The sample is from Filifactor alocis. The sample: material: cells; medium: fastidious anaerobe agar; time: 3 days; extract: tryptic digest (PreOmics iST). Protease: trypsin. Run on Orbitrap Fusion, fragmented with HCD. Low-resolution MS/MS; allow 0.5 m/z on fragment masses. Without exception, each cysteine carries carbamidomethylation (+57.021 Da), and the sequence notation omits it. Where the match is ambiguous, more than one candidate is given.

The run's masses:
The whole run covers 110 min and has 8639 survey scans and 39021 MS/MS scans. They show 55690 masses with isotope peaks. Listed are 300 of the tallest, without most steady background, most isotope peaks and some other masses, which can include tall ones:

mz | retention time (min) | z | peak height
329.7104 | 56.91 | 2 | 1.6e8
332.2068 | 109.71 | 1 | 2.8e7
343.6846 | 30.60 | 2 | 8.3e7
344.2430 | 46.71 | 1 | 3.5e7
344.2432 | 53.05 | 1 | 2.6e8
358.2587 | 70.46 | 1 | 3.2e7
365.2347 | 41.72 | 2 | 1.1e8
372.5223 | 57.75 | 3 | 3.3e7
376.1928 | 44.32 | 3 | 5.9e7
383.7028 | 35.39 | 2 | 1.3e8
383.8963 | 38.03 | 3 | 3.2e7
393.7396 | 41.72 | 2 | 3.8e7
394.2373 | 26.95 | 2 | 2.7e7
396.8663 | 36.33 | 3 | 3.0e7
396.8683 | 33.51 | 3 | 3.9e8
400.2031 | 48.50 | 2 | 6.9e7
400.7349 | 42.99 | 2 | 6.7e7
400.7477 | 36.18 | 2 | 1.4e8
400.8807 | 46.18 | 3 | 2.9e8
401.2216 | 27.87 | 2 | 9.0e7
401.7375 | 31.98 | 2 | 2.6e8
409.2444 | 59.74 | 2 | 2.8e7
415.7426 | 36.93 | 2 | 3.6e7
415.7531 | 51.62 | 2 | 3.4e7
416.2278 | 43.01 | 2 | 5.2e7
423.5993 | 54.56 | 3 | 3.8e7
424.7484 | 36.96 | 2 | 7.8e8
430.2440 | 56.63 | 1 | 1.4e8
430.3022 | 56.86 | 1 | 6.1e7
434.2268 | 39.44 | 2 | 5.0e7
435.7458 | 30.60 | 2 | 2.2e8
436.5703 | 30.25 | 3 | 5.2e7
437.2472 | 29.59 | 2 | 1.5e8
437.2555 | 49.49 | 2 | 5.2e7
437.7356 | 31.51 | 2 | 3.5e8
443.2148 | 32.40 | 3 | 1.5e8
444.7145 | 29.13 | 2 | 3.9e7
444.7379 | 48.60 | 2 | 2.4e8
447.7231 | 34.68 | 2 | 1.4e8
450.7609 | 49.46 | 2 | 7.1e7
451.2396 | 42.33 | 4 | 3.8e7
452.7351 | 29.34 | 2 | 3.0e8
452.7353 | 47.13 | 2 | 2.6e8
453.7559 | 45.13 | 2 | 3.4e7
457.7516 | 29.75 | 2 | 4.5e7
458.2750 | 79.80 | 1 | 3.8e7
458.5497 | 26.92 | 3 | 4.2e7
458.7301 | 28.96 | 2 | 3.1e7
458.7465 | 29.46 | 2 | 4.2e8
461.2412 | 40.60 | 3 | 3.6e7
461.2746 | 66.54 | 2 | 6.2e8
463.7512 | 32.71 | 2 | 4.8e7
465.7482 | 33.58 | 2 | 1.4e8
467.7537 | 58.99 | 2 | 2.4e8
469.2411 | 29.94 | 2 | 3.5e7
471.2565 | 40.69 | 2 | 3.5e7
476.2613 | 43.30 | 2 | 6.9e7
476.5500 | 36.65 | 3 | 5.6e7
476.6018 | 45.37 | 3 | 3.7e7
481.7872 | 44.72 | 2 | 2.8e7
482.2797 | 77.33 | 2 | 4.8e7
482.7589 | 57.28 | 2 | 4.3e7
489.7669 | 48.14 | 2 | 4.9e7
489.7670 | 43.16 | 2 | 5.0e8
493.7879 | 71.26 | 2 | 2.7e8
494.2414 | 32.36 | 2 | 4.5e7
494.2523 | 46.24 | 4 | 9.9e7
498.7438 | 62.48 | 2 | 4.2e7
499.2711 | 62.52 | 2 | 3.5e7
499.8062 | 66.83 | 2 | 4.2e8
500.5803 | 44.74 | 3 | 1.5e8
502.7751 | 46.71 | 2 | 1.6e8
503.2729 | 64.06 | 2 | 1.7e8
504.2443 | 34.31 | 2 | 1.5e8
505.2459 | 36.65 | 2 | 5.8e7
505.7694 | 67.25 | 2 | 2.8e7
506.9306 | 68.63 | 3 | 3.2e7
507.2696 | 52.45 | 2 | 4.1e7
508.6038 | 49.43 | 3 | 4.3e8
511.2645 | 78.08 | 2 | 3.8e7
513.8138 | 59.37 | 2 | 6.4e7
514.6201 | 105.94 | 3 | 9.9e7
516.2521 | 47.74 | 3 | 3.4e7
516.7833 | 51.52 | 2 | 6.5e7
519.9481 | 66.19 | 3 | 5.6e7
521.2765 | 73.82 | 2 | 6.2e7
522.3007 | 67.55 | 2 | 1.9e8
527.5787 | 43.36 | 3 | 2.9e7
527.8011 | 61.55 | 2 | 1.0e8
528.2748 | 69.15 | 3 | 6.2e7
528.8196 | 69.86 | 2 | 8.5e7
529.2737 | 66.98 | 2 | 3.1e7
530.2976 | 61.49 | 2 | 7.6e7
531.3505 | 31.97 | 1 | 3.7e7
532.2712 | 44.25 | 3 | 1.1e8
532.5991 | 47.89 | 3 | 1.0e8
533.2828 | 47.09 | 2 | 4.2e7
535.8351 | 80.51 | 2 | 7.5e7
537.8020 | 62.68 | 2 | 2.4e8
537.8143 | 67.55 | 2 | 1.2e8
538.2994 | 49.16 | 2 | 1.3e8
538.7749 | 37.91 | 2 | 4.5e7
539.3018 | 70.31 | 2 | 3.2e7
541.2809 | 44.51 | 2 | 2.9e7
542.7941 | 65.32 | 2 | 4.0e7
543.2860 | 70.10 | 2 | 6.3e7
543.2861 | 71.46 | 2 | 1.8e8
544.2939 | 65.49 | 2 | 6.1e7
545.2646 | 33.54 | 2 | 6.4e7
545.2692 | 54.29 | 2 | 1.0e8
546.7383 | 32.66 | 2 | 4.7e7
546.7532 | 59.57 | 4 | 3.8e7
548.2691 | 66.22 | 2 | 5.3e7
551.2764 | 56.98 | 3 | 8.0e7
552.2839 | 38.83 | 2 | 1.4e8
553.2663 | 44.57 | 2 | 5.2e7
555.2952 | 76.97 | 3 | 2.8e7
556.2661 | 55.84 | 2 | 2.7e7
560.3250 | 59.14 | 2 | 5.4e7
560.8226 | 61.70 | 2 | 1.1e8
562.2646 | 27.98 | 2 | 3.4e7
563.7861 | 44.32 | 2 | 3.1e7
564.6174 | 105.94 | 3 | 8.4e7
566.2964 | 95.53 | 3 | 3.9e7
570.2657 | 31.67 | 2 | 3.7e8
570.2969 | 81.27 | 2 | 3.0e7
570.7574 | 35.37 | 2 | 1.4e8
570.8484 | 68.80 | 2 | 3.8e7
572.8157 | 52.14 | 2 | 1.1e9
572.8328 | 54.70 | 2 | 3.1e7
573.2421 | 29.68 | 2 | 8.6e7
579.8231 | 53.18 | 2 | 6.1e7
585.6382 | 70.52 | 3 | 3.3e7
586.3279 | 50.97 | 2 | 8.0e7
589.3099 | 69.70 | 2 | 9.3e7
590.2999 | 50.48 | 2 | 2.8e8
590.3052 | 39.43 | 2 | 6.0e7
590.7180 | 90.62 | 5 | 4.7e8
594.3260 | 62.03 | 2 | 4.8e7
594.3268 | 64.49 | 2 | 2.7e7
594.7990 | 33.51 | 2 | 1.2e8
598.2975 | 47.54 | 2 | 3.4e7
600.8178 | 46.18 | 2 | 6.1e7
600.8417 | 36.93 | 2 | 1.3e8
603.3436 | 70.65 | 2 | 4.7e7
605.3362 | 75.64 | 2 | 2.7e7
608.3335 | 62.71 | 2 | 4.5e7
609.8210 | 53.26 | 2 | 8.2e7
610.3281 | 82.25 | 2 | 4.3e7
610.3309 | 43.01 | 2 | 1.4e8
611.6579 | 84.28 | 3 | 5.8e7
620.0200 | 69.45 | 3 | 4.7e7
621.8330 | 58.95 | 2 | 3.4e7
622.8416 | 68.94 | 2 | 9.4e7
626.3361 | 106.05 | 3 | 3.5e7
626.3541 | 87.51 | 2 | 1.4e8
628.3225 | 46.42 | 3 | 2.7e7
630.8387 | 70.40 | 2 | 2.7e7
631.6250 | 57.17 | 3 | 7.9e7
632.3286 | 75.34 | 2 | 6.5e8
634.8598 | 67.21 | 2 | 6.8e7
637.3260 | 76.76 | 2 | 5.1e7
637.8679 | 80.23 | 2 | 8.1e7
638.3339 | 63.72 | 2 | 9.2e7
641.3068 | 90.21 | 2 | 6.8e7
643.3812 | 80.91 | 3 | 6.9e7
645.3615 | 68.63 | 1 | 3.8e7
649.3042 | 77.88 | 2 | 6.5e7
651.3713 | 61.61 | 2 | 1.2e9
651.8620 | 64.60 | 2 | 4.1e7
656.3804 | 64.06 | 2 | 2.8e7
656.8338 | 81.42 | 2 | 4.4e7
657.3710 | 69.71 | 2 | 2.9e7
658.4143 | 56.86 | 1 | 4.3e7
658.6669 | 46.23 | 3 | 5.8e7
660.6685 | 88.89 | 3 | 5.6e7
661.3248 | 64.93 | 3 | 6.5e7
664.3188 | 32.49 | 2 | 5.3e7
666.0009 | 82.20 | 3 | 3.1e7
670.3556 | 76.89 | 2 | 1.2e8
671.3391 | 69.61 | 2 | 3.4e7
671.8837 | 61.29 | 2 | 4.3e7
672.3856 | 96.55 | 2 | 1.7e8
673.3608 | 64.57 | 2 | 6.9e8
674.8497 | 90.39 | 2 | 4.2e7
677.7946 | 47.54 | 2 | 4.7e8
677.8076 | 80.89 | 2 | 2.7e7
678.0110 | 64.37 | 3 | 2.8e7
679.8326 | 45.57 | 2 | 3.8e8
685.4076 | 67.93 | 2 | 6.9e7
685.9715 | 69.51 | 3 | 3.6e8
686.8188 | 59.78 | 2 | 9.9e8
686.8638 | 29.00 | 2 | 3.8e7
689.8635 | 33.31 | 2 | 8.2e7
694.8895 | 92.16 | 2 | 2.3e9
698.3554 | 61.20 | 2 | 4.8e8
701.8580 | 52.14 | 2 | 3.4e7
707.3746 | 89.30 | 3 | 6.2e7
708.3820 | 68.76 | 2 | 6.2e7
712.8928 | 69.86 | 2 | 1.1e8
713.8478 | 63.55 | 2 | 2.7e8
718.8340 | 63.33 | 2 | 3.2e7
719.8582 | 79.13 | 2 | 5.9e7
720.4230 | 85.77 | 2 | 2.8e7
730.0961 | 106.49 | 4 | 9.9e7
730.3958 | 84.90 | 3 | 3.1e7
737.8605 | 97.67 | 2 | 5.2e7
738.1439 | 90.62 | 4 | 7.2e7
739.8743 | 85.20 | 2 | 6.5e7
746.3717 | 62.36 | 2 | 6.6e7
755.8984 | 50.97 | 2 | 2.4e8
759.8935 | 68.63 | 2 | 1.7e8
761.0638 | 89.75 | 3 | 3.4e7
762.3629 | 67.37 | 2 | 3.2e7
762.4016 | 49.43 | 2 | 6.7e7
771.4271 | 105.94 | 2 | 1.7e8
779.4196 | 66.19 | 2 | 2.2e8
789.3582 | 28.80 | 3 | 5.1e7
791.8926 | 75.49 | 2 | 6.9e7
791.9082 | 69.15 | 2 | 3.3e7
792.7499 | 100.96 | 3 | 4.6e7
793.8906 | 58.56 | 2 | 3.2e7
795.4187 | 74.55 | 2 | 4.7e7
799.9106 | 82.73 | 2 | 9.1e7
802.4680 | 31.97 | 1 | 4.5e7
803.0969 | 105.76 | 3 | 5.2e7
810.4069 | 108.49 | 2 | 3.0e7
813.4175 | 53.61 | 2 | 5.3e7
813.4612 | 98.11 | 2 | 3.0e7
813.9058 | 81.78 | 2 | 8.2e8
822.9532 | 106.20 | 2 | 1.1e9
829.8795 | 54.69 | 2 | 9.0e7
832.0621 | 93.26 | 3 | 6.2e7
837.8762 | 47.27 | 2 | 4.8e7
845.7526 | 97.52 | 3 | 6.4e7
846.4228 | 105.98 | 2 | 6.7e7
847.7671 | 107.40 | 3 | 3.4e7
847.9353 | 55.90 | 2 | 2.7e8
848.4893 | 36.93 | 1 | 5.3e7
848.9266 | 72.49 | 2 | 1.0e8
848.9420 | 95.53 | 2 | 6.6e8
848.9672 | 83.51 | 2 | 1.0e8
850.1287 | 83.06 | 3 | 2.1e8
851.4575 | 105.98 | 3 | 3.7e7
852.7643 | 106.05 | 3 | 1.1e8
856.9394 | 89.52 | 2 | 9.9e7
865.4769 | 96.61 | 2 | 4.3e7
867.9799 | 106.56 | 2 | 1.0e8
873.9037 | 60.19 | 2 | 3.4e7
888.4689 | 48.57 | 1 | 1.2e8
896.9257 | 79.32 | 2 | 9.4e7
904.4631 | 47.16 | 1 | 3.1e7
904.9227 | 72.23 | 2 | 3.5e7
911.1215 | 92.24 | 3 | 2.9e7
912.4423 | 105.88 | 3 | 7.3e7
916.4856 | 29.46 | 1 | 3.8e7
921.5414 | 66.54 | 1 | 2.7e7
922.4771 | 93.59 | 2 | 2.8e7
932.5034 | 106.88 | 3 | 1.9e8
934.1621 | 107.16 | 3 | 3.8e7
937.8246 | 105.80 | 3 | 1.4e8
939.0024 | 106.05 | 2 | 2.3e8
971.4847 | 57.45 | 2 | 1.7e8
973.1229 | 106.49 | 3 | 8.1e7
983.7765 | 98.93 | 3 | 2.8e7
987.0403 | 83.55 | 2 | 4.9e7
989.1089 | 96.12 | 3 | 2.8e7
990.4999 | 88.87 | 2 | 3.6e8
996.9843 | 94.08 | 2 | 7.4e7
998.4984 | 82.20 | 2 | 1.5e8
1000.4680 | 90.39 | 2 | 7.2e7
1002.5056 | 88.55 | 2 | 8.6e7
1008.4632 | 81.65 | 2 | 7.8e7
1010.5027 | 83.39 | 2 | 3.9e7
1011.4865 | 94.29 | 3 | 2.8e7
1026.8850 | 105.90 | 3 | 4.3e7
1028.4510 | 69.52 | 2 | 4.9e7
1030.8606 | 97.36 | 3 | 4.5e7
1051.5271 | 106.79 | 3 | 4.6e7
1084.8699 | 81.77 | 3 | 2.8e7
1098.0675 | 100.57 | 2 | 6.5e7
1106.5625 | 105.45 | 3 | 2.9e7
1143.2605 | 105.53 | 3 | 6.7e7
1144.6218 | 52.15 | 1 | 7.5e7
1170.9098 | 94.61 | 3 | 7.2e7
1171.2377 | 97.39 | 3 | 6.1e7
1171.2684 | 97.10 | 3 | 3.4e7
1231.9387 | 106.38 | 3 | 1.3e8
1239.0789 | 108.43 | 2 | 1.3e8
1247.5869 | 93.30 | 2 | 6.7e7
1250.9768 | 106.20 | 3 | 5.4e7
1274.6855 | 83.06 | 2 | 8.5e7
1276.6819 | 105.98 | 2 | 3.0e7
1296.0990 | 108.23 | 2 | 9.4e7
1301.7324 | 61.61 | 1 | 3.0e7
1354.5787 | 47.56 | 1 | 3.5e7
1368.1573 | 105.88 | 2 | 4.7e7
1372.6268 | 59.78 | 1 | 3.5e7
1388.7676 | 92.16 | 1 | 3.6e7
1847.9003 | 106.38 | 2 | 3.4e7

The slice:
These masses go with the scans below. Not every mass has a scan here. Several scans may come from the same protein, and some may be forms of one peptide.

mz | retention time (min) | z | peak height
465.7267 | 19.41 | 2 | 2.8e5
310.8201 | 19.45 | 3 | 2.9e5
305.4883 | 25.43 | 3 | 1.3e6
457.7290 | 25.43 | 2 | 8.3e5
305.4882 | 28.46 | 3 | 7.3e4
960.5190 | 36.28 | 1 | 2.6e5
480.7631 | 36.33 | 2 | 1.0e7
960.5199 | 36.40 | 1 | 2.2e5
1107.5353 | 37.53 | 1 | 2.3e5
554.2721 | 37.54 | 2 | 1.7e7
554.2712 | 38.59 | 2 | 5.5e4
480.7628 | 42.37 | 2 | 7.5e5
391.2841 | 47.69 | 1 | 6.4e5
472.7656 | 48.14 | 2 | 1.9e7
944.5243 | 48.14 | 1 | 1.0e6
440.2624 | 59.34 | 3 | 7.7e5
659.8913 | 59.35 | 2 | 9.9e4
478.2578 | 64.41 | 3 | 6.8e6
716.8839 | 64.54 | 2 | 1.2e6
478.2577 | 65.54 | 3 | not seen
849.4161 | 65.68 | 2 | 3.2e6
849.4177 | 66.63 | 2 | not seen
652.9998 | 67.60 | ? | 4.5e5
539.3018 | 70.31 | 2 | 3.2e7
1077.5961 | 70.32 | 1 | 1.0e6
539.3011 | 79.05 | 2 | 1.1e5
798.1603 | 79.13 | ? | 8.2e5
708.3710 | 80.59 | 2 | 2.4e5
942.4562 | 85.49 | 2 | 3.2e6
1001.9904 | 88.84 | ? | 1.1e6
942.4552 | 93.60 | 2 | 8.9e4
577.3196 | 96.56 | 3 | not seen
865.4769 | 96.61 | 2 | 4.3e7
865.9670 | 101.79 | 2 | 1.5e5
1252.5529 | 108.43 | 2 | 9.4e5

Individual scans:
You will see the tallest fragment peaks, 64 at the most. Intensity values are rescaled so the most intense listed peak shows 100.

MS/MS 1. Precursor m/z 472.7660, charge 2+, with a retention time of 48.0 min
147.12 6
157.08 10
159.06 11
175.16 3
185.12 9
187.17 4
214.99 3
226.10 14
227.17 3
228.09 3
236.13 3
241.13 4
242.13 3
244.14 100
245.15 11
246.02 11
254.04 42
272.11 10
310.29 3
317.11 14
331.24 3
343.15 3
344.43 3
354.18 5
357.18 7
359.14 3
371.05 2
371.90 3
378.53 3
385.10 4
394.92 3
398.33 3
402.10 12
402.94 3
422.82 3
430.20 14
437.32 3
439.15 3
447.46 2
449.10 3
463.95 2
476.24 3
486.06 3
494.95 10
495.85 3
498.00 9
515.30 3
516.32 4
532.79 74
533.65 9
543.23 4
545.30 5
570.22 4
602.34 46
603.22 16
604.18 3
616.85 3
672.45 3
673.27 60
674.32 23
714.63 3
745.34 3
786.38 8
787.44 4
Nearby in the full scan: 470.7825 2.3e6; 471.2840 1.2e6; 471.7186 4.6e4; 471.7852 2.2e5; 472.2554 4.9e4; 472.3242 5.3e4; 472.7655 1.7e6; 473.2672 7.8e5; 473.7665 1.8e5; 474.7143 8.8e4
Peaks accounted for: y1 = 147.12, b2 = 159.06, y2-H2O = 226.10, y2 or a3 = 244.14, b3-H2O = 254.04, b3 = 272.11, b4 = 343.15, y3 = 357.18, b6-H2O = 439.15, y5 = 545.30, b7-H2O = 570.22, y6 = 602.34, y6 iso1 = 603.22, y7 = 673.27, y7 iso1 = 674.32, y8 = 786.38, y8 iso1 = 787.44
What it could be:
#1 GTIAGGMIPK 99%

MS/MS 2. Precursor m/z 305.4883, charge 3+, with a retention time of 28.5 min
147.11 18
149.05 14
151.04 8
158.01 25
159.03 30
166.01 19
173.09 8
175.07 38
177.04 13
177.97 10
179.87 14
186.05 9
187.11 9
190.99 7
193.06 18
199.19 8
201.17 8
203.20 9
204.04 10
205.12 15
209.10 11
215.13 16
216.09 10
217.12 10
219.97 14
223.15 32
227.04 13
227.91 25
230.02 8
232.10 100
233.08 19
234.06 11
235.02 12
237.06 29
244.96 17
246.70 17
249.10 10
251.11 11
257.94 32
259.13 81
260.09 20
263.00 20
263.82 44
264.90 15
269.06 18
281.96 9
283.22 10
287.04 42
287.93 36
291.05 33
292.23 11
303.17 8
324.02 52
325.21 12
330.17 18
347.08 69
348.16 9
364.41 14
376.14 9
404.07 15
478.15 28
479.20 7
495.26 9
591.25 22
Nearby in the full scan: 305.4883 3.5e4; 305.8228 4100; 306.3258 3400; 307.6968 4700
Peaks accounted for: y1-NH3 = 158.01, a2 = 159.03, y1 = 175.07, y2 = 232.10, b3 = 324.02, y3 = 347.08, y4 = 478.15, y4 iso1 = 479.20, y5 = 591.25
What it could be:
#1 SVHIMDGR 99%

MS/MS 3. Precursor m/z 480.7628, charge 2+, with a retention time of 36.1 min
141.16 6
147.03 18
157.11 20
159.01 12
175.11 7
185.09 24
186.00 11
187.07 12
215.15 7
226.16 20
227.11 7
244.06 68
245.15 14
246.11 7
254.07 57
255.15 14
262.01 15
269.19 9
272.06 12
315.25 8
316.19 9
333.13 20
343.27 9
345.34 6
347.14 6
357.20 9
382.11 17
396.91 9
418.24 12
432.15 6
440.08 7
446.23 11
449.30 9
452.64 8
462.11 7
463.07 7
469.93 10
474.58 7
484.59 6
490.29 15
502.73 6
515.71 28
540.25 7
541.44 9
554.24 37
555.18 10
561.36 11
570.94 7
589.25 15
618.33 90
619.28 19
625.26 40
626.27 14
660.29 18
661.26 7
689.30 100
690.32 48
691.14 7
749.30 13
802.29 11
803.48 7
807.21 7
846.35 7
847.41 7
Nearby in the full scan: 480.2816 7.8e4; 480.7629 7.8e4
Relative to scan 1, the neutral mass is about 15.99 Da heavier. Shared peaks include scan 1's b2, b3, b4, y1 and y3. Shifted by that mass: scan 1's y5 to 561.36, y6 to 618.33, y7 to 689.30, y8 to 802.29.
Peaks accounted for: b2-H2O = 141.16, y1 = 147.03, b2 = 159.01, y2-H2O = 226.16, y2 or a3 = 244.06, b3-H2O = 254.07, b3 = 272.06, a4 = 315.25, b4 = 343.27, y7^2 = 345.34, y3 = 357.20, b5-H2O = 382.11, y5 = 561.36, y6 = 618.33, y6 iso1 = 619.28, y7 = 689.30, y7 iso1 = 690.32, y8 = 802.29, y8 iso1 = 803.48
What it could be:
#1 GTIAGGM[Oxidation]IPK 99%

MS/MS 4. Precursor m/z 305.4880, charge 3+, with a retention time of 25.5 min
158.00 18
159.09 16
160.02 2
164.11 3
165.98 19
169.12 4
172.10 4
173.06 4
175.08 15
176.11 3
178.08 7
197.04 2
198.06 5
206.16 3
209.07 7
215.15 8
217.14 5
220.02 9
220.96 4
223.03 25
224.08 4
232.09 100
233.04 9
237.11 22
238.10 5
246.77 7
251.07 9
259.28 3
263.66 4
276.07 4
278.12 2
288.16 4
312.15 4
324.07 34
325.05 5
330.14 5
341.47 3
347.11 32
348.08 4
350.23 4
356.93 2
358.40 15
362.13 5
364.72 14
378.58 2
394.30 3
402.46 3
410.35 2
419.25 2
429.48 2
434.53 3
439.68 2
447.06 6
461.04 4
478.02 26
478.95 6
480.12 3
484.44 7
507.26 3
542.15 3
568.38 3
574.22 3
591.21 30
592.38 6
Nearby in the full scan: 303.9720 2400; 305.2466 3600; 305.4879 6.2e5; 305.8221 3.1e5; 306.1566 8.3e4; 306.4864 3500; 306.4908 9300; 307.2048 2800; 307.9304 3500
Same precursor as scan 2, but 3 min earlier. Recurring here: that scan's b3, y1, y2, y3, y4 and y5.
Peaks accounted for: y1-NH3 = 158.00, y1 = 175.08, y2-NH3 = 215.15, y2 = 232.09, b3 = 324.07, y3 = 347.11, y6^2 = 364.72, y4 = 478.02, y4 iso1 = 478.95, y5 = 591.21, y5 iso1 = 592.38
What it could be:
#1 SVHIMDGR 99%

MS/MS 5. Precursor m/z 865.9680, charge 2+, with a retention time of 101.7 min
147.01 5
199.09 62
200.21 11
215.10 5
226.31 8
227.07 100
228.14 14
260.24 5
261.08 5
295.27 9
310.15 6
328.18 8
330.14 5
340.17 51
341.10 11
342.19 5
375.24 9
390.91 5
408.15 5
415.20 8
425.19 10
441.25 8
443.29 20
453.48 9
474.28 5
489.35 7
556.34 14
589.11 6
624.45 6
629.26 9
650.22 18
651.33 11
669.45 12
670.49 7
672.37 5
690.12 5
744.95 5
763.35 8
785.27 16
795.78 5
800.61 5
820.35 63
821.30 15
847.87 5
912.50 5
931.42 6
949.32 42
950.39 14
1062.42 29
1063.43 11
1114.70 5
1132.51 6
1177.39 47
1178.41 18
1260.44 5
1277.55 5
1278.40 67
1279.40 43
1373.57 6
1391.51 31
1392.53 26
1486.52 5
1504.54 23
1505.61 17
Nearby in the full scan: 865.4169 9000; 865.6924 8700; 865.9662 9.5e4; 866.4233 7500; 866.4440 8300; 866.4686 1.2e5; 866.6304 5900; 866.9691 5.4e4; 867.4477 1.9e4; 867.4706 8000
Peaks accounted for: y1 = 147.01, a2 = 199.09, b2 = 227.07, y2 = 260.24, b3 = 340.17, y3 = 375.24, a4 = 425.19, y10^2 = 589.11, y5 = 650.22, b6 = 669.45, b6 iso1 = 670.49, y6 = 763.35, y7 = 820.35, y7 iso1 = 821.30, y8-H2O = 931.42, y8 = 949.32, y8 iso1 = 950.39, y9 = 1062.42, y9 iso1 = 1063.43, y10 = 1177.39, y10 iso1 = 1178.41, y11-H2O = 1260.44, y11 = 1278.40, y11 iso1 = 1279.40, y12-H2O = 1373.57, y12 = 1391.51, y12 iso1 = 1392.53, y13 = 1504.54, y13 iso1 = 1505.61
What it could be:
#1 LIILTDIEGLCN[Deamidated]DIK 98%

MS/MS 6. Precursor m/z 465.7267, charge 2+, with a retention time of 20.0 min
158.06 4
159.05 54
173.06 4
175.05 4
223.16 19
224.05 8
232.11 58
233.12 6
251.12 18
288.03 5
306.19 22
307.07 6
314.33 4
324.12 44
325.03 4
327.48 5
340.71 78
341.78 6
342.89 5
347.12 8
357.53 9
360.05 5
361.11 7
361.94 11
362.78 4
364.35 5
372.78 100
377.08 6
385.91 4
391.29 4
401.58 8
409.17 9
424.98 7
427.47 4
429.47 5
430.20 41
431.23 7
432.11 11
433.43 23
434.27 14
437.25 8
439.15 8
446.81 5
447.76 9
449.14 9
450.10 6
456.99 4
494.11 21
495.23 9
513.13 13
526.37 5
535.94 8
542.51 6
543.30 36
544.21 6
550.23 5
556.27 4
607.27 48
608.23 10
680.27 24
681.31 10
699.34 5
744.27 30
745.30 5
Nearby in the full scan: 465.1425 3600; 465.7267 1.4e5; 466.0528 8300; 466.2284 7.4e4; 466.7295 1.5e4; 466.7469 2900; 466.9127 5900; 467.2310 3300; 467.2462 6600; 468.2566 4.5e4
Against scan 2, this peptide measures about 16.00 Da heavier. The peaks in common include that scan's b3, y1, y2 and y3. Shifted by that mass: that scan's y4 to 494.11, y5 to 607.27.
Peaks accounted for: y1-NH3 = 158.06, a2 = 159.05, y1 = 175.05, y2 = 232.11, b3-H2O = 306.19, b3 = 324.12, y3 = 347.12, y6^2 = 372.78, a4 = 409.17, b4 = 437.25, y4 = 494.11, y4 iso1 = 495.23, a5 = 556.27, y5 = 607.27, y5 iso1 = 608.23, b6 = 699.34, y6 = 744.27, y6 iso1 = 745.30
What it could be:
#1 SVHIM[Oxidation]DGR 99%

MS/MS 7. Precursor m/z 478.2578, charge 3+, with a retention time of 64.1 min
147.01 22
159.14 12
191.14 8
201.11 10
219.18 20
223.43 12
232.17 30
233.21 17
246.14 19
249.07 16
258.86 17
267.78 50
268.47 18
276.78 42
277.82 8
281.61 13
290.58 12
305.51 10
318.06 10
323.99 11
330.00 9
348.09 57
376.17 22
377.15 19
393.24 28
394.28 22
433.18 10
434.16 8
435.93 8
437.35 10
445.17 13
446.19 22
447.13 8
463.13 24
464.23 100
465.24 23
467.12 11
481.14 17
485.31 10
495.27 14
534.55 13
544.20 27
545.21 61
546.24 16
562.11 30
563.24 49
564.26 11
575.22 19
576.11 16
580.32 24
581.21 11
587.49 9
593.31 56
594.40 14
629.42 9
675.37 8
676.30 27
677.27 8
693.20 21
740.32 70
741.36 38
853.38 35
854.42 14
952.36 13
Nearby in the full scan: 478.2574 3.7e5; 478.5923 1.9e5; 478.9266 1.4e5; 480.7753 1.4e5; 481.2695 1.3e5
Peaks accounted for: y1 = 147.01, y2 = 246.14, b5^2 = 290.58, b3-H2O or y3-NH3 = 376.17, y3 = 393.24, y4-H2O = 446.19, y4-H2O iso1 = 447.13, b4-H2O = 463.13, y4 = 464.23, y4 iso1 = 465.24, b4 = 481.14, b8^2 = 485.31, b5-NH3 = 563.24, b5-NH3 iso1 = 564.26, y5-H2O = 575.22, b5 = 580.32, b5 iso1 = 581.21, y5 = 593.31, b6-H2O = 675.37, y6 = 740.32, y6 iso1 = 741.36, y7 = 853.38, y7 iso1 = 854.42, y8 or b8-NH3 = 952.36
What it could be:
#1 QQHSVLFEAFVK 99%

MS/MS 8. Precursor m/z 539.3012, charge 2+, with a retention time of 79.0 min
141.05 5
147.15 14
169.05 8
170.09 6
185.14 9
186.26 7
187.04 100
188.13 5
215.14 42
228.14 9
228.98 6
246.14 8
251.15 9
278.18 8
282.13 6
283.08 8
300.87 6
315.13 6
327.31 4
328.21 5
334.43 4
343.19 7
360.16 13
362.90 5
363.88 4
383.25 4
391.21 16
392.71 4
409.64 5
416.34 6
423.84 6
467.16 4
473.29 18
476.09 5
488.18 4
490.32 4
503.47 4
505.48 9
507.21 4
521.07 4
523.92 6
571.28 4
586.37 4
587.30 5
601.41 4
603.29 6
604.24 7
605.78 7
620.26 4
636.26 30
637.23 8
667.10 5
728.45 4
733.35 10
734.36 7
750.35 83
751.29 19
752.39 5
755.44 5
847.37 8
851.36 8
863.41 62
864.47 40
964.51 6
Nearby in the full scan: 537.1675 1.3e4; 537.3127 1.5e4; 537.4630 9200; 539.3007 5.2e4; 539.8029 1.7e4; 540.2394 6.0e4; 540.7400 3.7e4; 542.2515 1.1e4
Peaks accounted for: y1 = 147.15, a2 = 187.04, b2 = 215.14, y2-H2O = 228.14, y2 = 246.14, b3 = 328.21, y3-NH3 = 343.19, y3 = 360.16, y4 = 473.29, b5-H2O = 587.30, y5 = 636.26, y5 iso1 = 637.23, y6-NH3 = 733.35, y6 = 750.35, y6 iso1 = 751.29, y7 = 863.41, y7 iso1 = 864.47
What it could be:
#1 DVINYLNVK 99%

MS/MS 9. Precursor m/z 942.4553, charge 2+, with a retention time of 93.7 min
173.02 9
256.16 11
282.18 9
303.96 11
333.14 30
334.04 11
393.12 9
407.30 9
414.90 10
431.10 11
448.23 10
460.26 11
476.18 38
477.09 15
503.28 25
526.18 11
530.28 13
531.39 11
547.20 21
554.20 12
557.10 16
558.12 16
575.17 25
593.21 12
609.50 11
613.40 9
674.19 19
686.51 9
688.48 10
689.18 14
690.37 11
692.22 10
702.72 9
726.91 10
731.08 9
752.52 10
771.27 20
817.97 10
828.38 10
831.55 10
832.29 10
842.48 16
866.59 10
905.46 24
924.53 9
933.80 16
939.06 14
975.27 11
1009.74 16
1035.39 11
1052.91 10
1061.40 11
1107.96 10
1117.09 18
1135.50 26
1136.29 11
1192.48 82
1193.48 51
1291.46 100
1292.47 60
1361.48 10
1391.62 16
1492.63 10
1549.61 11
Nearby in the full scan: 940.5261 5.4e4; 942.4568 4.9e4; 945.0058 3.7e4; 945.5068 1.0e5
Peaks accounted for: b2 = 173.02, y2 = 333.14, b4 = 393.12, b5-H2O = 476.18, b5-H2O iso1 = 477.09, y4 = 503.28, b6-H2O = 575.17, b6 = 593.21, b7-H2O = 674.19, b7 = 692.22, b9-H2O = 832.29, y8 = 905.46, y10 = 1135.50, y11 = 1192.48, y11 iso1 = 1193.48, y12 = 1291.46, y12 iso1 = 1292.47
What it could be:
#1 DGYGTVVGTESESVGIKW 99%

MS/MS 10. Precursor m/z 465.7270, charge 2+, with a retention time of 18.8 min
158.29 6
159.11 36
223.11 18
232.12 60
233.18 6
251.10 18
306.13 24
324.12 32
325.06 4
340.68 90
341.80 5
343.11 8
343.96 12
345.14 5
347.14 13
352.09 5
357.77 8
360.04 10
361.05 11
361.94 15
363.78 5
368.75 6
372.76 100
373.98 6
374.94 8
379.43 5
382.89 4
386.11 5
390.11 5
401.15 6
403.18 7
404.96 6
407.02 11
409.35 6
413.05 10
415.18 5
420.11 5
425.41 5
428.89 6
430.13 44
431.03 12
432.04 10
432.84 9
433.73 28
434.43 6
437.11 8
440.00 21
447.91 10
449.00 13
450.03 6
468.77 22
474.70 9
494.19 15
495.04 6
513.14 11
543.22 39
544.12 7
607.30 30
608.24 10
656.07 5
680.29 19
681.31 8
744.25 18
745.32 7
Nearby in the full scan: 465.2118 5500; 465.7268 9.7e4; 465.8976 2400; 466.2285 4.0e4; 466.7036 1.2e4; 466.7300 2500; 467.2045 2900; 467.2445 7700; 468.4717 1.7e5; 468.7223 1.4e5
Same precursor as scan 6. Recurring here: scan 6's b3, y2, y3, y4, y5, y6 and y6^2.
Peaks accounted for: a2 = 159.11, y2 = 232.12, b3-H2O = 306.13, b3 = 324.12, y3 = 347.14, y6^2 = 372.76, y4 = 494.19, y4 iso1 = 495.04, y5 = 607.30, y5 iso1 = 608.24, y6 = 744.25, y6 iso1 = 745.32
What it could be:
#1 SVHIM[Oxidation]DGR 99%

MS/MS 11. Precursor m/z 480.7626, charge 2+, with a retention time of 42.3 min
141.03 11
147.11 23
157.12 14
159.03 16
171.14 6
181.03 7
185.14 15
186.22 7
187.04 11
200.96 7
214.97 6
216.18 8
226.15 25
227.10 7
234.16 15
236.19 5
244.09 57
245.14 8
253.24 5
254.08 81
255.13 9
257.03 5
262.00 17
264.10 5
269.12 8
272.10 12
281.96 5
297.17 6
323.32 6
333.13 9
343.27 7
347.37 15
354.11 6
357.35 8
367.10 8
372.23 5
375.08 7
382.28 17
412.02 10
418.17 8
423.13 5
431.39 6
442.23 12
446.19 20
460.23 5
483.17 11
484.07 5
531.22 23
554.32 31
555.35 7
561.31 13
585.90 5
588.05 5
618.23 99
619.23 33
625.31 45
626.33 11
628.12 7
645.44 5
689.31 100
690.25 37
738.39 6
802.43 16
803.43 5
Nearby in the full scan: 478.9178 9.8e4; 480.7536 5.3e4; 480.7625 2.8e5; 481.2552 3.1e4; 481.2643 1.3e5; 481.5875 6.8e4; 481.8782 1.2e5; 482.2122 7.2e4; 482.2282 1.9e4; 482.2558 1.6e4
Same precursor as scan 3, but 6 min later. Recurring here: scan 3's b3, b4, y1, y3, y5, y6, y7 and y8.
Peaks accounted for: b2-H2O = 141.03, y1 = 147.11, b2 = 159.03, y2-H2O = 226.15, y2 or a3 = 244.09, b3-H2O = 254.08, b3 = 272.10, b4 = 343.27, y3 = 357.35, a5 = 372.23, y5 = 561.31, y6 = 618.23, y6 iso1 = 619.23, y7 = 689.31, y7 iso1 = 690.25, y8 = 802.43, y8 iso1 = 803.43
What it could be:
#1 GTIAGGM[Oxidation]IPK 99%

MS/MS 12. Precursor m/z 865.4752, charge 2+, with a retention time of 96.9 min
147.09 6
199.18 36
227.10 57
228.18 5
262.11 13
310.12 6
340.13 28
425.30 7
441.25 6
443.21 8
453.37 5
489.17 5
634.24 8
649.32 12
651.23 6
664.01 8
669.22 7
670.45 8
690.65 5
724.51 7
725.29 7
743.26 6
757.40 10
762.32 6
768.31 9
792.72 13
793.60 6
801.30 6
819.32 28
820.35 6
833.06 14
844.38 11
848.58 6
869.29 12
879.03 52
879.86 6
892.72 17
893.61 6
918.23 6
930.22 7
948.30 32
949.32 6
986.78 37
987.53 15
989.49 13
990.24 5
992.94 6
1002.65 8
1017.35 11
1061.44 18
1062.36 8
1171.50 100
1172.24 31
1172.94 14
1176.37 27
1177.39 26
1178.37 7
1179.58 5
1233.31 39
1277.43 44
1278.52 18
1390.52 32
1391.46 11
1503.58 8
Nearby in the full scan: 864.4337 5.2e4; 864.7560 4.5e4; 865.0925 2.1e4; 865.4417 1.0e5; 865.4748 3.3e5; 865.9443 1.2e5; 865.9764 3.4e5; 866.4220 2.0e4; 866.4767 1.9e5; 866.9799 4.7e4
Against scan 5, the neutral mass is about 0.99 Da lighter. Shared peaks include that scan's b2, b3, b6 and y1.
Peaks accounted for: y1 = 147.09, a2 = 199.18, b2 = 227.10, b3 = 340.13, a4 = 425.30, b4 = 453.37, y4 = 489.17, y5 = 649.32, b6-H2O = 651.23, b6 = 669.22, y13-H2O^2 = 743.26, y6 = 762.32, y7-H2O = 801.30, y7 = 819.32, y7 iso1 = 820.35, y8-H2O = 930.22, y8 = 948.30, y8 iso1 = 949.32, y9 = 1061.44, y9 iso1 = 1062.36, y10 = 1176.37, y11 = 1277.43, y11 iso1 = 1278.52, y12 = 1390.52, y12 iso1 = 1391.46, y13 = 1503.58
What it could be:
#1 LIILTDIEGLCNDIK 98%

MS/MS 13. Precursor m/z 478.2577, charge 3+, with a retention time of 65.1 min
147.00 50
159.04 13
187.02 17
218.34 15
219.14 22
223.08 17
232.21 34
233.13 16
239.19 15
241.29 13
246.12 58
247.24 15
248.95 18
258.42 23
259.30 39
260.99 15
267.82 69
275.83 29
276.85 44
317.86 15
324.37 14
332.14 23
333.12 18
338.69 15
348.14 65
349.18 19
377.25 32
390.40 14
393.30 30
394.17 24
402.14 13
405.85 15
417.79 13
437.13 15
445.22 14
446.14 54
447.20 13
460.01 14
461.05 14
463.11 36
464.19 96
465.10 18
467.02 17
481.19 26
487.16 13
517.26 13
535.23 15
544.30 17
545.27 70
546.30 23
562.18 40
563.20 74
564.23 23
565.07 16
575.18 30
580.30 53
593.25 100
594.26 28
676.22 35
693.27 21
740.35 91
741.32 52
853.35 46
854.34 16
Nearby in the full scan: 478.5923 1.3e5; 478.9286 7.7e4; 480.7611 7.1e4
Same precursor as scan 7. Shared peaks include that scan's b5, y1, y2, y3, y4, y5, y6 and y7.
Peaks accounted for: y1 = 147.00, b4^2 = 241.29, y2 = 246.12, y3 = 393.30, b4-H2O = 463.11, y4 = 464.19, y4 iso1 = 465.10, b4 = 481.19, b5-H2O = 562.18, b5-NH3 = 563.20, b5-NH3 iso1 = 564.23, b5 = 580.30, y5 = 593.25, b6 = 693.27, y6 = 740.35, y6 iso1 = 741.32, y7 = 853.35, y7 iso1 = 854.34
What it could be:
#1 QQHSVLFEAFVK 99%

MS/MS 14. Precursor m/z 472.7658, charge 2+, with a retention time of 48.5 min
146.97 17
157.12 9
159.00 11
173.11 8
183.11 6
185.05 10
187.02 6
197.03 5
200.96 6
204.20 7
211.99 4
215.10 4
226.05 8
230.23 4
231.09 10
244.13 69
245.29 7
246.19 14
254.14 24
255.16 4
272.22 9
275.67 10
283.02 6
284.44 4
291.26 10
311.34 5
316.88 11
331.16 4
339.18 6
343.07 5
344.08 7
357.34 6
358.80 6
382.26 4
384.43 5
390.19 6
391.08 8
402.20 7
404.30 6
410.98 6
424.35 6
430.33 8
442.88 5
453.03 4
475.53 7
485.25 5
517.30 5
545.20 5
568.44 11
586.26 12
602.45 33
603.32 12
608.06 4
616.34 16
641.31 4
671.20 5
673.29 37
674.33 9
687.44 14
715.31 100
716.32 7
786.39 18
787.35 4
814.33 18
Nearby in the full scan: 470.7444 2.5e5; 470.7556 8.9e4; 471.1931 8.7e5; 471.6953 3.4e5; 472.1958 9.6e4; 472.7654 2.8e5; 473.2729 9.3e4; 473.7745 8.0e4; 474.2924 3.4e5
The same precursor as scan 1 and at about the same time. Recurring here: that scan's b2, b3, b4, y1, y5, y6, y7 and y8.
Peaks accounted for: y1 = 146.97, b2 = 159.00, y2-H2O = 226.05, y2 or a3 = 244.13, b3-H2O = 254.14, b3 = 272.22, y3-H2O = 339.18, b4 = 343.07, y5 = 545.20, y6 = 602.45, y6 iso1 = 603.32, y7 = 673.29, y7 iso1 = 674.33, y8 = 786.39, y8 iso1 = 787.35
What it could be:
#1 GTIAGGMIPK 99%

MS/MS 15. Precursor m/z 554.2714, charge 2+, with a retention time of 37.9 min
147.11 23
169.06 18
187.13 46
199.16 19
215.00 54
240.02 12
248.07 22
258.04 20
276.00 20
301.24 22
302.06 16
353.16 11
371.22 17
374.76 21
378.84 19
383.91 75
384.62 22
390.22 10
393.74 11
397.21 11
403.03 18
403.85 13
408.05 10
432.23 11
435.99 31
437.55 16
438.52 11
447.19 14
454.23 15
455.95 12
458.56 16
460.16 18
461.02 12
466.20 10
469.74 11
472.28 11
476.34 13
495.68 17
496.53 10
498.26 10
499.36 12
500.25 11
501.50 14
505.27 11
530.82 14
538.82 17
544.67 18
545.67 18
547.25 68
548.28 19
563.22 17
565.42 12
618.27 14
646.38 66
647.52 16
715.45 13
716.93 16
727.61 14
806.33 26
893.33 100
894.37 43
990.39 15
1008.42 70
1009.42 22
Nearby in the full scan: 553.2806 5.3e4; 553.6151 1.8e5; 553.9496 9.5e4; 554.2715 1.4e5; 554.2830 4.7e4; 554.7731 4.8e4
Peaks accounted for: y1 = 147.11, a2 = 187.13, b2 = 215.00, y2-H2O = 258.04, y2 = 276.00, b3 = 302.06, y3-H2O = 371.22, y8^2 = 447.19, y4 = 460.16, y5 = 547.25, y5 iso1 = 548.28, y6 = 646.38, y6 iso1 = 647.52, y7 = 806.33, y8 = 893.33, y8 iso1 = 894.37, y9-H2O = 990.39, y9 = 1008.42, y9 iso1 = 1009.42
What it could be:
#1 VDSCVSAIEK 99%

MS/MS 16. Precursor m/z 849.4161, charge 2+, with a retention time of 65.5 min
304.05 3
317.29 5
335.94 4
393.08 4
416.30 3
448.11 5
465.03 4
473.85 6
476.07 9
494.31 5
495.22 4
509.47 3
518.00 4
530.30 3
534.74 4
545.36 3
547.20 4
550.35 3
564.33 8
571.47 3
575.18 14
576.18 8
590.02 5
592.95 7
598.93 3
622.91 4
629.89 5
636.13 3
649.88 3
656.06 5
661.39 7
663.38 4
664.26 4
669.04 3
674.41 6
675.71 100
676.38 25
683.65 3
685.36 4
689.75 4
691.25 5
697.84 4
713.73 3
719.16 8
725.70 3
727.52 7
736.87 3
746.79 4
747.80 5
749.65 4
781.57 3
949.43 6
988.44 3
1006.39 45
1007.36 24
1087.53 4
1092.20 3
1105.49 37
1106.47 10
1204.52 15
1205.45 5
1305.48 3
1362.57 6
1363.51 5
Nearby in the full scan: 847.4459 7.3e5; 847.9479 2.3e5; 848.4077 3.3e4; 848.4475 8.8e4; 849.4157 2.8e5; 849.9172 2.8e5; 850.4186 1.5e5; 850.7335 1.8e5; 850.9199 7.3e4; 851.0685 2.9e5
Against scan 9, the neutral mass is about 186.08 Da lighter. Shared peaks include scan 9's b4. Shifted by that mass: scan 9's y8 to 719.16 (y7 here), y10 to 949.43 (y9 here), y11 to 1006.39 (y10 here), y12 to 1105.49 (y11 here).
Peaks accounted for: b3 = 335.94, b4 = 393.08, b5-H2O = 476.07, b6-H2O = 575.18, y7 = 719.16, y9 = 949.43, y10-H2O = 988.44, y10 = 1006.39, y10 iso1 = 1007.36, y11-H2O = 1087.53, y11 = 1105.49, y11 iso1 = 1106.47, y12 = 1204.52, y12 iso1 = 1205.45, y14 = 1362.57
What it could be:
#1 DGYGTVVGTESESVGIK 99%

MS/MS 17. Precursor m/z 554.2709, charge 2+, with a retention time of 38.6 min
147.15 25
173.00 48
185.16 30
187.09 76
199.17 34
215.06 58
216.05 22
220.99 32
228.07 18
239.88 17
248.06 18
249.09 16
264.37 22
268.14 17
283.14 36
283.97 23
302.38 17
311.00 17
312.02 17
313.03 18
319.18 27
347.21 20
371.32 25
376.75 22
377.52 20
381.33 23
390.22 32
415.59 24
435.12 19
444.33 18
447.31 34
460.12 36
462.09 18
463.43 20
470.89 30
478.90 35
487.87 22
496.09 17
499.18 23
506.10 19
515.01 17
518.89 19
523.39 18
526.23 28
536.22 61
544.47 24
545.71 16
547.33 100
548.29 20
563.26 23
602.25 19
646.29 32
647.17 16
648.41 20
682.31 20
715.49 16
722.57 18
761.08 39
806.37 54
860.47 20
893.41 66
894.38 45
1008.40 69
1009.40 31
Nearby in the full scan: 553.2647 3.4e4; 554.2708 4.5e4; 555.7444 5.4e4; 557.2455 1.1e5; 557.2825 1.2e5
The same precursor as scan 15. Shared peaks include scan 15's y1, y4, y5, y6, y7, y8, y8^2 and y9.
Peaks accounted for: y1 = 147.15, a2 = 187.09, b2 = 215.06, y8^2 = 447.31, y4 = 460.12, b4 = 462.09, y5 = 547.33, y5 iso1 = 548.29, y6 = 646.29, y6 iso1 = 647.17, y7 = 806.37, y8 = 893.41, y8 iso1 = 894.38, y9 = 1008.40, y9 iso1 = 1009.40
What it could be:
#1 VDSCVSAIEK 99%

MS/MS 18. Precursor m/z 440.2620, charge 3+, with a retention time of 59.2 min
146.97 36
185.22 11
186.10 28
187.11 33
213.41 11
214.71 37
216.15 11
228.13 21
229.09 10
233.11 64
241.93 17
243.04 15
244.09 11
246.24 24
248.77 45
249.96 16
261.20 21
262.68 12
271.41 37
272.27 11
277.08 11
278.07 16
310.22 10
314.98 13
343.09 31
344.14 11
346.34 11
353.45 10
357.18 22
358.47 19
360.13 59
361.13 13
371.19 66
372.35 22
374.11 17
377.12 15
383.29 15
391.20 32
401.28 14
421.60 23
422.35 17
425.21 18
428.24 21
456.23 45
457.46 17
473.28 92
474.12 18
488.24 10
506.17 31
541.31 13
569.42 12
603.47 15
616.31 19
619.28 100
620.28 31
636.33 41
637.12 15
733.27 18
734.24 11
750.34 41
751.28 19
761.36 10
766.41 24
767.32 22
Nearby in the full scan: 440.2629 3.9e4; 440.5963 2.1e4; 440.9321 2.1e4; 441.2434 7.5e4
Compared with scan 8, the neutral mass is about 241.18 Da heavier. Shared peaks include scan 8's y1, y2, y3, y4, y5 and y6. Shifted by that mass: that scan's b2 to 456.23 (b4 here), b3 to 569.42 (b5 here).
Peaks accounted for: y1 = 146.97, y2-H2O = 228.13, y2 = 246.24, b3 = 357.18, y3 = 360.13, y3 iso1 = 361.13, a4 = 428.24, b4 = 456.23, y4 = 473.28, y4 iso1 = 474.12, b5 = 569.42, y10^2 = 603.47, y5 = 636.33, y6 = 750.34, y6 iso1 = 751.28
What it could be:
#1 IKDVINYLNVK 99%

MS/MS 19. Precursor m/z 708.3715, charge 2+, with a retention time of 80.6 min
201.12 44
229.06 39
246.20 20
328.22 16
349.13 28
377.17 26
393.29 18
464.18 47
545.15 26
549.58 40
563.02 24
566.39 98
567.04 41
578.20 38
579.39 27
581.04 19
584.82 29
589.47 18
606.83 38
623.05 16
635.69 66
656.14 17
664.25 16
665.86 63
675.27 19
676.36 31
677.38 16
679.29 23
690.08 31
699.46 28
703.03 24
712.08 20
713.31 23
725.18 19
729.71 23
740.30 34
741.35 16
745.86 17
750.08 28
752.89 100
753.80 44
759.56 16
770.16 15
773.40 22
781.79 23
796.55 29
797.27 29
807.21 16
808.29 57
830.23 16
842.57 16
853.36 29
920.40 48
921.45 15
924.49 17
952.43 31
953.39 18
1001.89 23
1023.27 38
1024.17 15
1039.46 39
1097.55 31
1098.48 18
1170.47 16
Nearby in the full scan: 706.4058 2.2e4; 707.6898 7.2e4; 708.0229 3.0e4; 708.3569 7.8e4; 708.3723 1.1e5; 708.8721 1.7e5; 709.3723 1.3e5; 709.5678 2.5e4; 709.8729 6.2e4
Compared with scan 13, this peptide measures about 17.02 Da lighter. The peaks in common include scan 13's y2, y3, y4, y6 and y7. Shifted by that mass: that scan's b5 to 563.02, b6 to 676.36.
Peaks accounted for: y2-NH3 = 229.06, y2 = 246.20, a3 = 349.13, b3 = 377.17, y3 = 393.29, y4 = 464.18, b5-H2O = 545.15, b5 = 563.02, b6 = 676.36, b6 iso1 = 677.38, p-H2O^2 = 699.46, y6 = 740.30, y6 iso1 = 741.35, y7 = 853.36, y8 = 952.43, y8 iso1 = 953.39, b9 = 1023.27, b9 iso1 = 1024.17, y9 = 1039.46, b10 = 1170.47
What it could be:
#1 [Gln->pyro-Glu]-QQHSVLFEAFVK 99%

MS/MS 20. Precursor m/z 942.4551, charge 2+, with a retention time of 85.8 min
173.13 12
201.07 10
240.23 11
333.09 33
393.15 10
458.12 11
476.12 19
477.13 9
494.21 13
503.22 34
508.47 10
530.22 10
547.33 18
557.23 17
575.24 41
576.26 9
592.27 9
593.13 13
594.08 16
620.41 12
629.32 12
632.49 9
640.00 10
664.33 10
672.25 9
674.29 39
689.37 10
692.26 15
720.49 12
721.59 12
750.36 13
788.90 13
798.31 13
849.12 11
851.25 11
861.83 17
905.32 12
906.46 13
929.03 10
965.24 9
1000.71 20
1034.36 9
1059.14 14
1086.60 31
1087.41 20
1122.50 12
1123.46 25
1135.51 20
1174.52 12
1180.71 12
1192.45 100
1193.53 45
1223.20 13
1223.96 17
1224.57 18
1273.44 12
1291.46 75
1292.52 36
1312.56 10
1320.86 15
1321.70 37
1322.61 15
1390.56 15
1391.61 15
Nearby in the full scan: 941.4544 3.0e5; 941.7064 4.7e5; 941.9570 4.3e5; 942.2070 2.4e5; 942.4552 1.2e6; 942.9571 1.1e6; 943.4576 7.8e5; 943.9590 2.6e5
The same precursor as scan 9, but 8 min earlier. Shared peaks include scan 9's b6, b7, y2, y4, y8, y10, y11 and y12.
Peaks accounted for: y2 = 333.09, b4 = 393.15, b5-H2O = 476.12, b5 = 494.21, y4 = 503.22, b6-H2O = 575.24, b6-H2O iso1 = 576.26, b6 = 593.13, a7 = 664.33, y6-NH3 = 672.25, b7-H2O = 674.29, y6 = 689.37, b7 = 692.26, y8 = 905.32, y9 = 1034.36, y10 = 1135.51, y11-H2O = 1174.52, y11 = 1192.45, y11 iso1 = 1193.53, y12 = 1291.46, y12 iso1 = 1292.52, y13 = 1390.56, y13 iso1 = 1391.61
What it could be:
#1 DGYGTVVGTESESVGIKW 99%

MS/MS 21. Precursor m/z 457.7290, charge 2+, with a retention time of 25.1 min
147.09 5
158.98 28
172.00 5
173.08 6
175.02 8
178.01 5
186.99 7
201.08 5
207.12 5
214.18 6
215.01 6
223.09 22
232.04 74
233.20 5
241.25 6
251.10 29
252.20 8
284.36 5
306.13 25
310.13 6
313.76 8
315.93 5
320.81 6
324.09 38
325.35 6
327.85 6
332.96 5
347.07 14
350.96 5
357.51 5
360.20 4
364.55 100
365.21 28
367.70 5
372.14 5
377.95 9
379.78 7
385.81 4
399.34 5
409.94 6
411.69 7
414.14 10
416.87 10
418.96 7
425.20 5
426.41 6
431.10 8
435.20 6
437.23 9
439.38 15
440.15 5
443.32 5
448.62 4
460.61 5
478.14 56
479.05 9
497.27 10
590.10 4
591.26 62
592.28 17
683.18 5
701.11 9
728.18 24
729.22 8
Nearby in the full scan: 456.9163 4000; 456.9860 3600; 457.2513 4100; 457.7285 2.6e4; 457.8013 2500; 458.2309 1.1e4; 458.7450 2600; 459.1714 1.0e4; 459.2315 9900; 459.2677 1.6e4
The same neutral mass as scan 2, in a different charge state, but 3 min earlier. Recurring here: scan 2's b3, y1, y2, y3, y4 and y5.
Peaks accounted for: a2 = 158.98, y1 = 175.02, b2 = 186.99, y2 = 232.04, b3-H2O = 306.13, b3 = 324.09, y3 = 347.07, y6^2 = 364.55, y7^2 = 414.14, b4 = 437.23, y4 = 478.14, y4 iso1 = 479.05, y5 = 591.26, y5 iso1 = 592.28, b6 = 683.18, y6 = 728.18, y6 iso1 = 729.22
What it could be:
#1 SVHIMDGR 99%

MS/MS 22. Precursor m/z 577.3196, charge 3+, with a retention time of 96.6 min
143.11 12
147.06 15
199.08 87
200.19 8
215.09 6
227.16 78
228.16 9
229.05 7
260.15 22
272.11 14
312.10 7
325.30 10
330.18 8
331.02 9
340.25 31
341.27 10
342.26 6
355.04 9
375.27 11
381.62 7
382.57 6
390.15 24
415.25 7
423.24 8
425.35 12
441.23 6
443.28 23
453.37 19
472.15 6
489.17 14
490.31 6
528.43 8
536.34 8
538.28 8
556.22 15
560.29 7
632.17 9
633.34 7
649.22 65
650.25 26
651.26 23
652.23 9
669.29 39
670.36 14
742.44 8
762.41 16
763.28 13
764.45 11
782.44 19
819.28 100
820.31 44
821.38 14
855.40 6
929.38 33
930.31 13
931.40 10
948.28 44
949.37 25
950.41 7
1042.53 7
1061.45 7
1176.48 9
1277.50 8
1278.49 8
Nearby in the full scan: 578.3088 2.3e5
Same neutral mass as scan 12, in a different charge state and at about the same time. Shared peaks include scan 12's y4, y5, y6, y7, y8, y9, y10 and y11.
Peaks accounted for: y1 = 147.06, a2 = 199.08, b2 = 227.16, y2 = 260.15, y5^2 = 325.30, b3 = 340.25, y3 = 375.27, y6^2 = 381.62, b4 = 453.37, y4-NH3 = 472.15, y4 = 489.17, y4 iso1 = 490.31, b5-H2O = 536.34, y5-NH3 = 632.17, y5 = 649.22, y5 iso1 = 650.25, b6 or b12-H2O^2 = 669.29, y6 = 762.41, b7 = 782.44, y7 = 819.28, y7 iso1 = 820.31, y8 = 948.28, y8 iso1 = 949.37, y9 = 1061.45, y10 = 1176.48, y11 = 1277.50
What it could be:
#1 LIILTDIEGLCNDIK 99%

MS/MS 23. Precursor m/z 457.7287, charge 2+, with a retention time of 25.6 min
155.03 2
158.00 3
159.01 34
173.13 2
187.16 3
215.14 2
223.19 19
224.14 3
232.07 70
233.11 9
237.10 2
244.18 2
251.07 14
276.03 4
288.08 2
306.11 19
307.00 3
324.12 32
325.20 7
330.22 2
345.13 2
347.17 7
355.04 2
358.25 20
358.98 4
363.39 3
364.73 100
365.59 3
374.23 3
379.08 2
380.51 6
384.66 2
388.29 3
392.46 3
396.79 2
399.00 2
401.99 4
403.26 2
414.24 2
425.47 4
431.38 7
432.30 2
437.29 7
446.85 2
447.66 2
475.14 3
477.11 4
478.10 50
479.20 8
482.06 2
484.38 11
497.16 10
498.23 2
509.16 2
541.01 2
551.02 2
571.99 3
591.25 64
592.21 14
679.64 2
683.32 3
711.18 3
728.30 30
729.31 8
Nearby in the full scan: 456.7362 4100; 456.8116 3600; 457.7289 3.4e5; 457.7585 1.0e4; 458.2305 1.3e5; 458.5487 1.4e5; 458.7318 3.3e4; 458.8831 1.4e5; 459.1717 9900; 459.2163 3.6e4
The same neutral mass as scan 2, in a different charge state, but 3 min earlier. The peaks in common include scan 2's b3, y2, y3, y4 and y5.
Peaks accounted for: a2 = 159.01, b2 = 187.16, y2-NH3 = 215.14, y2 = 232.07, b3-H2O = 306.11, b3 = 324.12, y3 = 347.17, y6^2 = 364.73, b4 = 437.29, y4 = 478.10, y4 iso1 = 479.20, y5 = 591.25, y5 iso1 = 592.21, b6 = 683.32, y6 = 728.30, y6 iso1 = 729.31
What it could be:
#1 SVHIMDGR 99%

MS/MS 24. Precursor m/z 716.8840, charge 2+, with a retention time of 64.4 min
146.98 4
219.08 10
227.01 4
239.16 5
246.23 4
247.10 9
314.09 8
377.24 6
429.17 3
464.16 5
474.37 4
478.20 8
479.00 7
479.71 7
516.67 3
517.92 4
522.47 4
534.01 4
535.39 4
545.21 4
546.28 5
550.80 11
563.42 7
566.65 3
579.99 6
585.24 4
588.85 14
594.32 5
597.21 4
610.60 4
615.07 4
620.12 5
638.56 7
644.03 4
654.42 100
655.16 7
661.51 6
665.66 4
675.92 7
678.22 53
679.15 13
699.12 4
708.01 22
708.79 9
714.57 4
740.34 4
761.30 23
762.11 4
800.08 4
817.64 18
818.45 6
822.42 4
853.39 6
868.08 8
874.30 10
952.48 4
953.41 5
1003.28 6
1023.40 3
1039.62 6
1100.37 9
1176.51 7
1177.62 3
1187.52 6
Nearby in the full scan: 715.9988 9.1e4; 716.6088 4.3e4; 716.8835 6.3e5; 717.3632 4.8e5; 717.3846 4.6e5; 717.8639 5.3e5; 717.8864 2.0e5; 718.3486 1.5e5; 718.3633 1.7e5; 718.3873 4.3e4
The same neutral mass as scan 7, at another charge and at about the same time. The peaks in common include scan 7's y1, y2, y6 and y7.
Peaks accounted for: y1 = 146.98, b2-H2O = 239.16, y2 = 246.23, b3-NH3 = 377.24, b5-NH3 = 563.42, y10^2 = 588.85, p-H2O^2 = 708.01, y6 = 740.34, b7-H2O = 822.42, y7 = 853.39, b9-NH3 = 1023.40, y9 = 1039.62, y10 = 1176.51, y10 iso1 = 1177.62, b10 = 1187.52
What it could be:
#1 QQHSVLFEAFVK 99%

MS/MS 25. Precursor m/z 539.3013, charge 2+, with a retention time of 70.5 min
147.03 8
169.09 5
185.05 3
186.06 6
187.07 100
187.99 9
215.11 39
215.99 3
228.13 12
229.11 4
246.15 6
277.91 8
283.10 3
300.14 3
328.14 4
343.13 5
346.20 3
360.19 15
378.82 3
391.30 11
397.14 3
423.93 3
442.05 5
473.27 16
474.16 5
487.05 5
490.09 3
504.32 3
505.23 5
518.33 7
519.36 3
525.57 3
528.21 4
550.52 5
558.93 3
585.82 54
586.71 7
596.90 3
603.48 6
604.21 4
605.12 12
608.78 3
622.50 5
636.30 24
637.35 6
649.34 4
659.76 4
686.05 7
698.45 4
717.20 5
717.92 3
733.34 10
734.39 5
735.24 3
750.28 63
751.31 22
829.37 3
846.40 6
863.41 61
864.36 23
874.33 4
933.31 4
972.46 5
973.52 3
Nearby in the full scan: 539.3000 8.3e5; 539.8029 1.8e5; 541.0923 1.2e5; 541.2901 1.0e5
Same precursor as scan 8, but 8 min earlier. Recurring here: scan 8's b3, y1, y2, y3, y4, y5, y6 and y7.
Peaks accounted for: y1 = 147.03, a2 = 187.07, b2 = 215.11, y2-H2O = 228.13, y2 = 246.15, a3 = 300.14, b3 = 328.14, y3-NH3 = 343.13, y3 = 360.19, y4 = 473.27, y4 iso1 = 474.16, b5 = 605.12, y5 = 636.30, y5 iso1 = 637.35, y6-NH3 = 733.34, y6-NH3 iso1 = 734.39, y6 = 750.28, y6 iso1 = 751.31, y7-NH3 = 846.40, y7 = 863.41, y7 iso1 = 864.36
What it could be:
#1 DVINYLNVK 99%

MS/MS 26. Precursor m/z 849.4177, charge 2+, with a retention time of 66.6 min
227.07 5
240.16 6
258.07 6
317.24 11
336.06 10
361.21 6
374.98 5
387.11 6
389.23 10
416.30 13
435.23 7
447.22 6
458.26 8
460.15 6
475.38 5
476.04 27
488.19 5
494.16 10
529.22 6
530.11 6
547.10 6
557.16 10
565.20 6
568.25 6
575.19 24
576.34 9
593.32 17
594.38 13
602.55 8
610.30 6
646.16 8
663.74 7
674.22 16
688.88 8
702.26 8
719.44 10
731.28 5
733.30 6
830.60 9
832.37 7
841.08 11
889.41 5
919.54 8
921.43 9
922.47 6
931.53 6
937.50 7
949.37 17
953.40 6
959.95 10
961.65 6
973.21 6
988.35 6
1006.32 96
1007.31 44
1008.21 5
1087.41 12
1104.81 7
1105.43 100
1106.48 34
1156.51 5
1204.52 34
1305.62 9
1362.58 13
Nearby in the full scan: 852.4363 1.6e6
The same precursor as scan 16. The peaks in common include that scan's b3, y7, y9, y10, y11, y12 and y14.
Peaks accounted for: y3 = 317.24, b3 = 336.06, b4-H2O = 374.98, y4 = 416.30, y9^2 = 475.38, b5-H2O = 476.04, b5 = 494.16, a6 = 565.20, b6-H2O = 575.19, b6-H2O iso1 = 576.34, b6 = 593.32, b7-H2O = 674.22, y7-NH3 = 702.26, y7 = 719.44, b8-H2O = 731.28, b9-H2O = 832.37, y9-H2O = 931.53, y9 = 949.37, y10-H2O = 988.35, y10 = 1006.32, y10 iso1 = 1007.31, y11-H2O = 1087.41, y11 = 1105.43, y11 iso1 = 1106.48, y12 = 1204.52, y13 = 1305.62, y14 = 1362.58
What it could be:
#1 DGYGTVVGTESESVGIK 99%

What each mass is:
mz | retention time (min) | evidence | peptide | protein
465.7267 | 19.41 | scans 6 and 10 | SVHIM[Oxidation]DGR | argB
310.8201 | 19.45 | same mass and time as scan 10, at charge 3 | SVHIM[Oxidation]DGR | argB
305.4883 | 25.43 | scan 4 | SVHIMDGR | argB
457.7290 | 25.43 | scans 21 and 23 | SVHIMDGR | argB
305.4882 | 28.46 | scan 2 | SVHIMDGR | argB
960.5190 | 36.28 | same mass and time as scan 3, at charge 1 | GTIAGGM[Oxidation]IPK | argB
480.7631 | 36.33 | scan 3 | GTIAGGM[Oxidation]IPK | argB
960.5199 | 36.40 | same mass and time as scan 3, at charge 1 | GTIAGGM[Oxidation]IPK | argB
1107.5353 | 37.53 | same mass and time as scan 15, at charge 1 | VDSCVSAIEK | argB
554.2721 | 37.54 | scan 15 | VDSCVSAIEK | argB
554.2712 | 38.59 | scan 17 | VDSCVSAIEK | argB
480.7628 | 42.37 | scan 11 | GTIAGGM[Oxidation]IPK | argB
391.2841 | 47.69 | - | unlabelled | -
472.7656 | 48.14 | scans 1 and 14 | GTIAGGMIPK | argB
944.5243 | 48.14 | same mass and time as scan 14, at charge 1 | GTIAGGMIPK | argB
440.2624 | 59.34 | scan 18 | IKDVINYLNVK | argB
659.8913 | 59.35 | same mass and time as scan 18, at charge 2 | IKDVINYLNVK | argB
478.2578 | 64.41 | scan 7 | QQHSVLFEAFVK | argB
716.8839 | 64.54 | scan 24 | QQHSVLFEAFVK | argB
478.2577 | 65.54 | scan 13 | QQHSVLFEAFVK | argB
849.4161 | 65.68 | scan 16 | DGYGTVVGTESESVGIK | argB
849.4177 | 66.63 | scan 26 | DGYGTVVGTESESVGIK | argB
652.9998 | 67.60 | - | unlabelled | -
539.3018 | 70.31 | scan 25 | DVINYLNVK | argB
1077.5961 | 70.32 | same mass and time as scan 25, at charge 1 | DVINYLNVK | argB
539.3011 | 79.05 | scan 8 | DVINYLNVK | argB
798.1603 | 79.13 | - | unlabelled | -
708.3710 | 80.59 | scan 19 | [Gln->pyro-Glu]-QQHSVLFEAFVK | argB
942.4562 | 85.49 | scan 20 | DGYGTVVGTESESVGIKW | argB
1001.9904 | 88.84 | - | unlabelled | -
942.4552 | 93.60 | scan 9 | DGYGTVVGTESESVGIKW | argB
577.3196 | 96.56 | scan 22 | LIILTDIEGLCNDIK | argB
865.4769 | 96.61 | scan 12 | LIILTDIEGLCNDIK | argB
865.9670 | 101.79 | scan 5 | LIILTDIEGLCN[Deamidated]DIK | argB
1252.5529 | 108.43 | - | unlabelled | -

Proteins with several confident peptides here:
- Scans 1, 2, 3, 4, 5, 6, 7, 8, 9, 10, 11, 12, 13, 14, 15, 16, 17, 18, 19, 20, 21, 22, 23, 24, 25 and 26: 9 peptides of Acetylglutamate kinase (argB, D6GTX9). These scans cover residues 199-224, 233-252 and 256-293 of its 293 residues.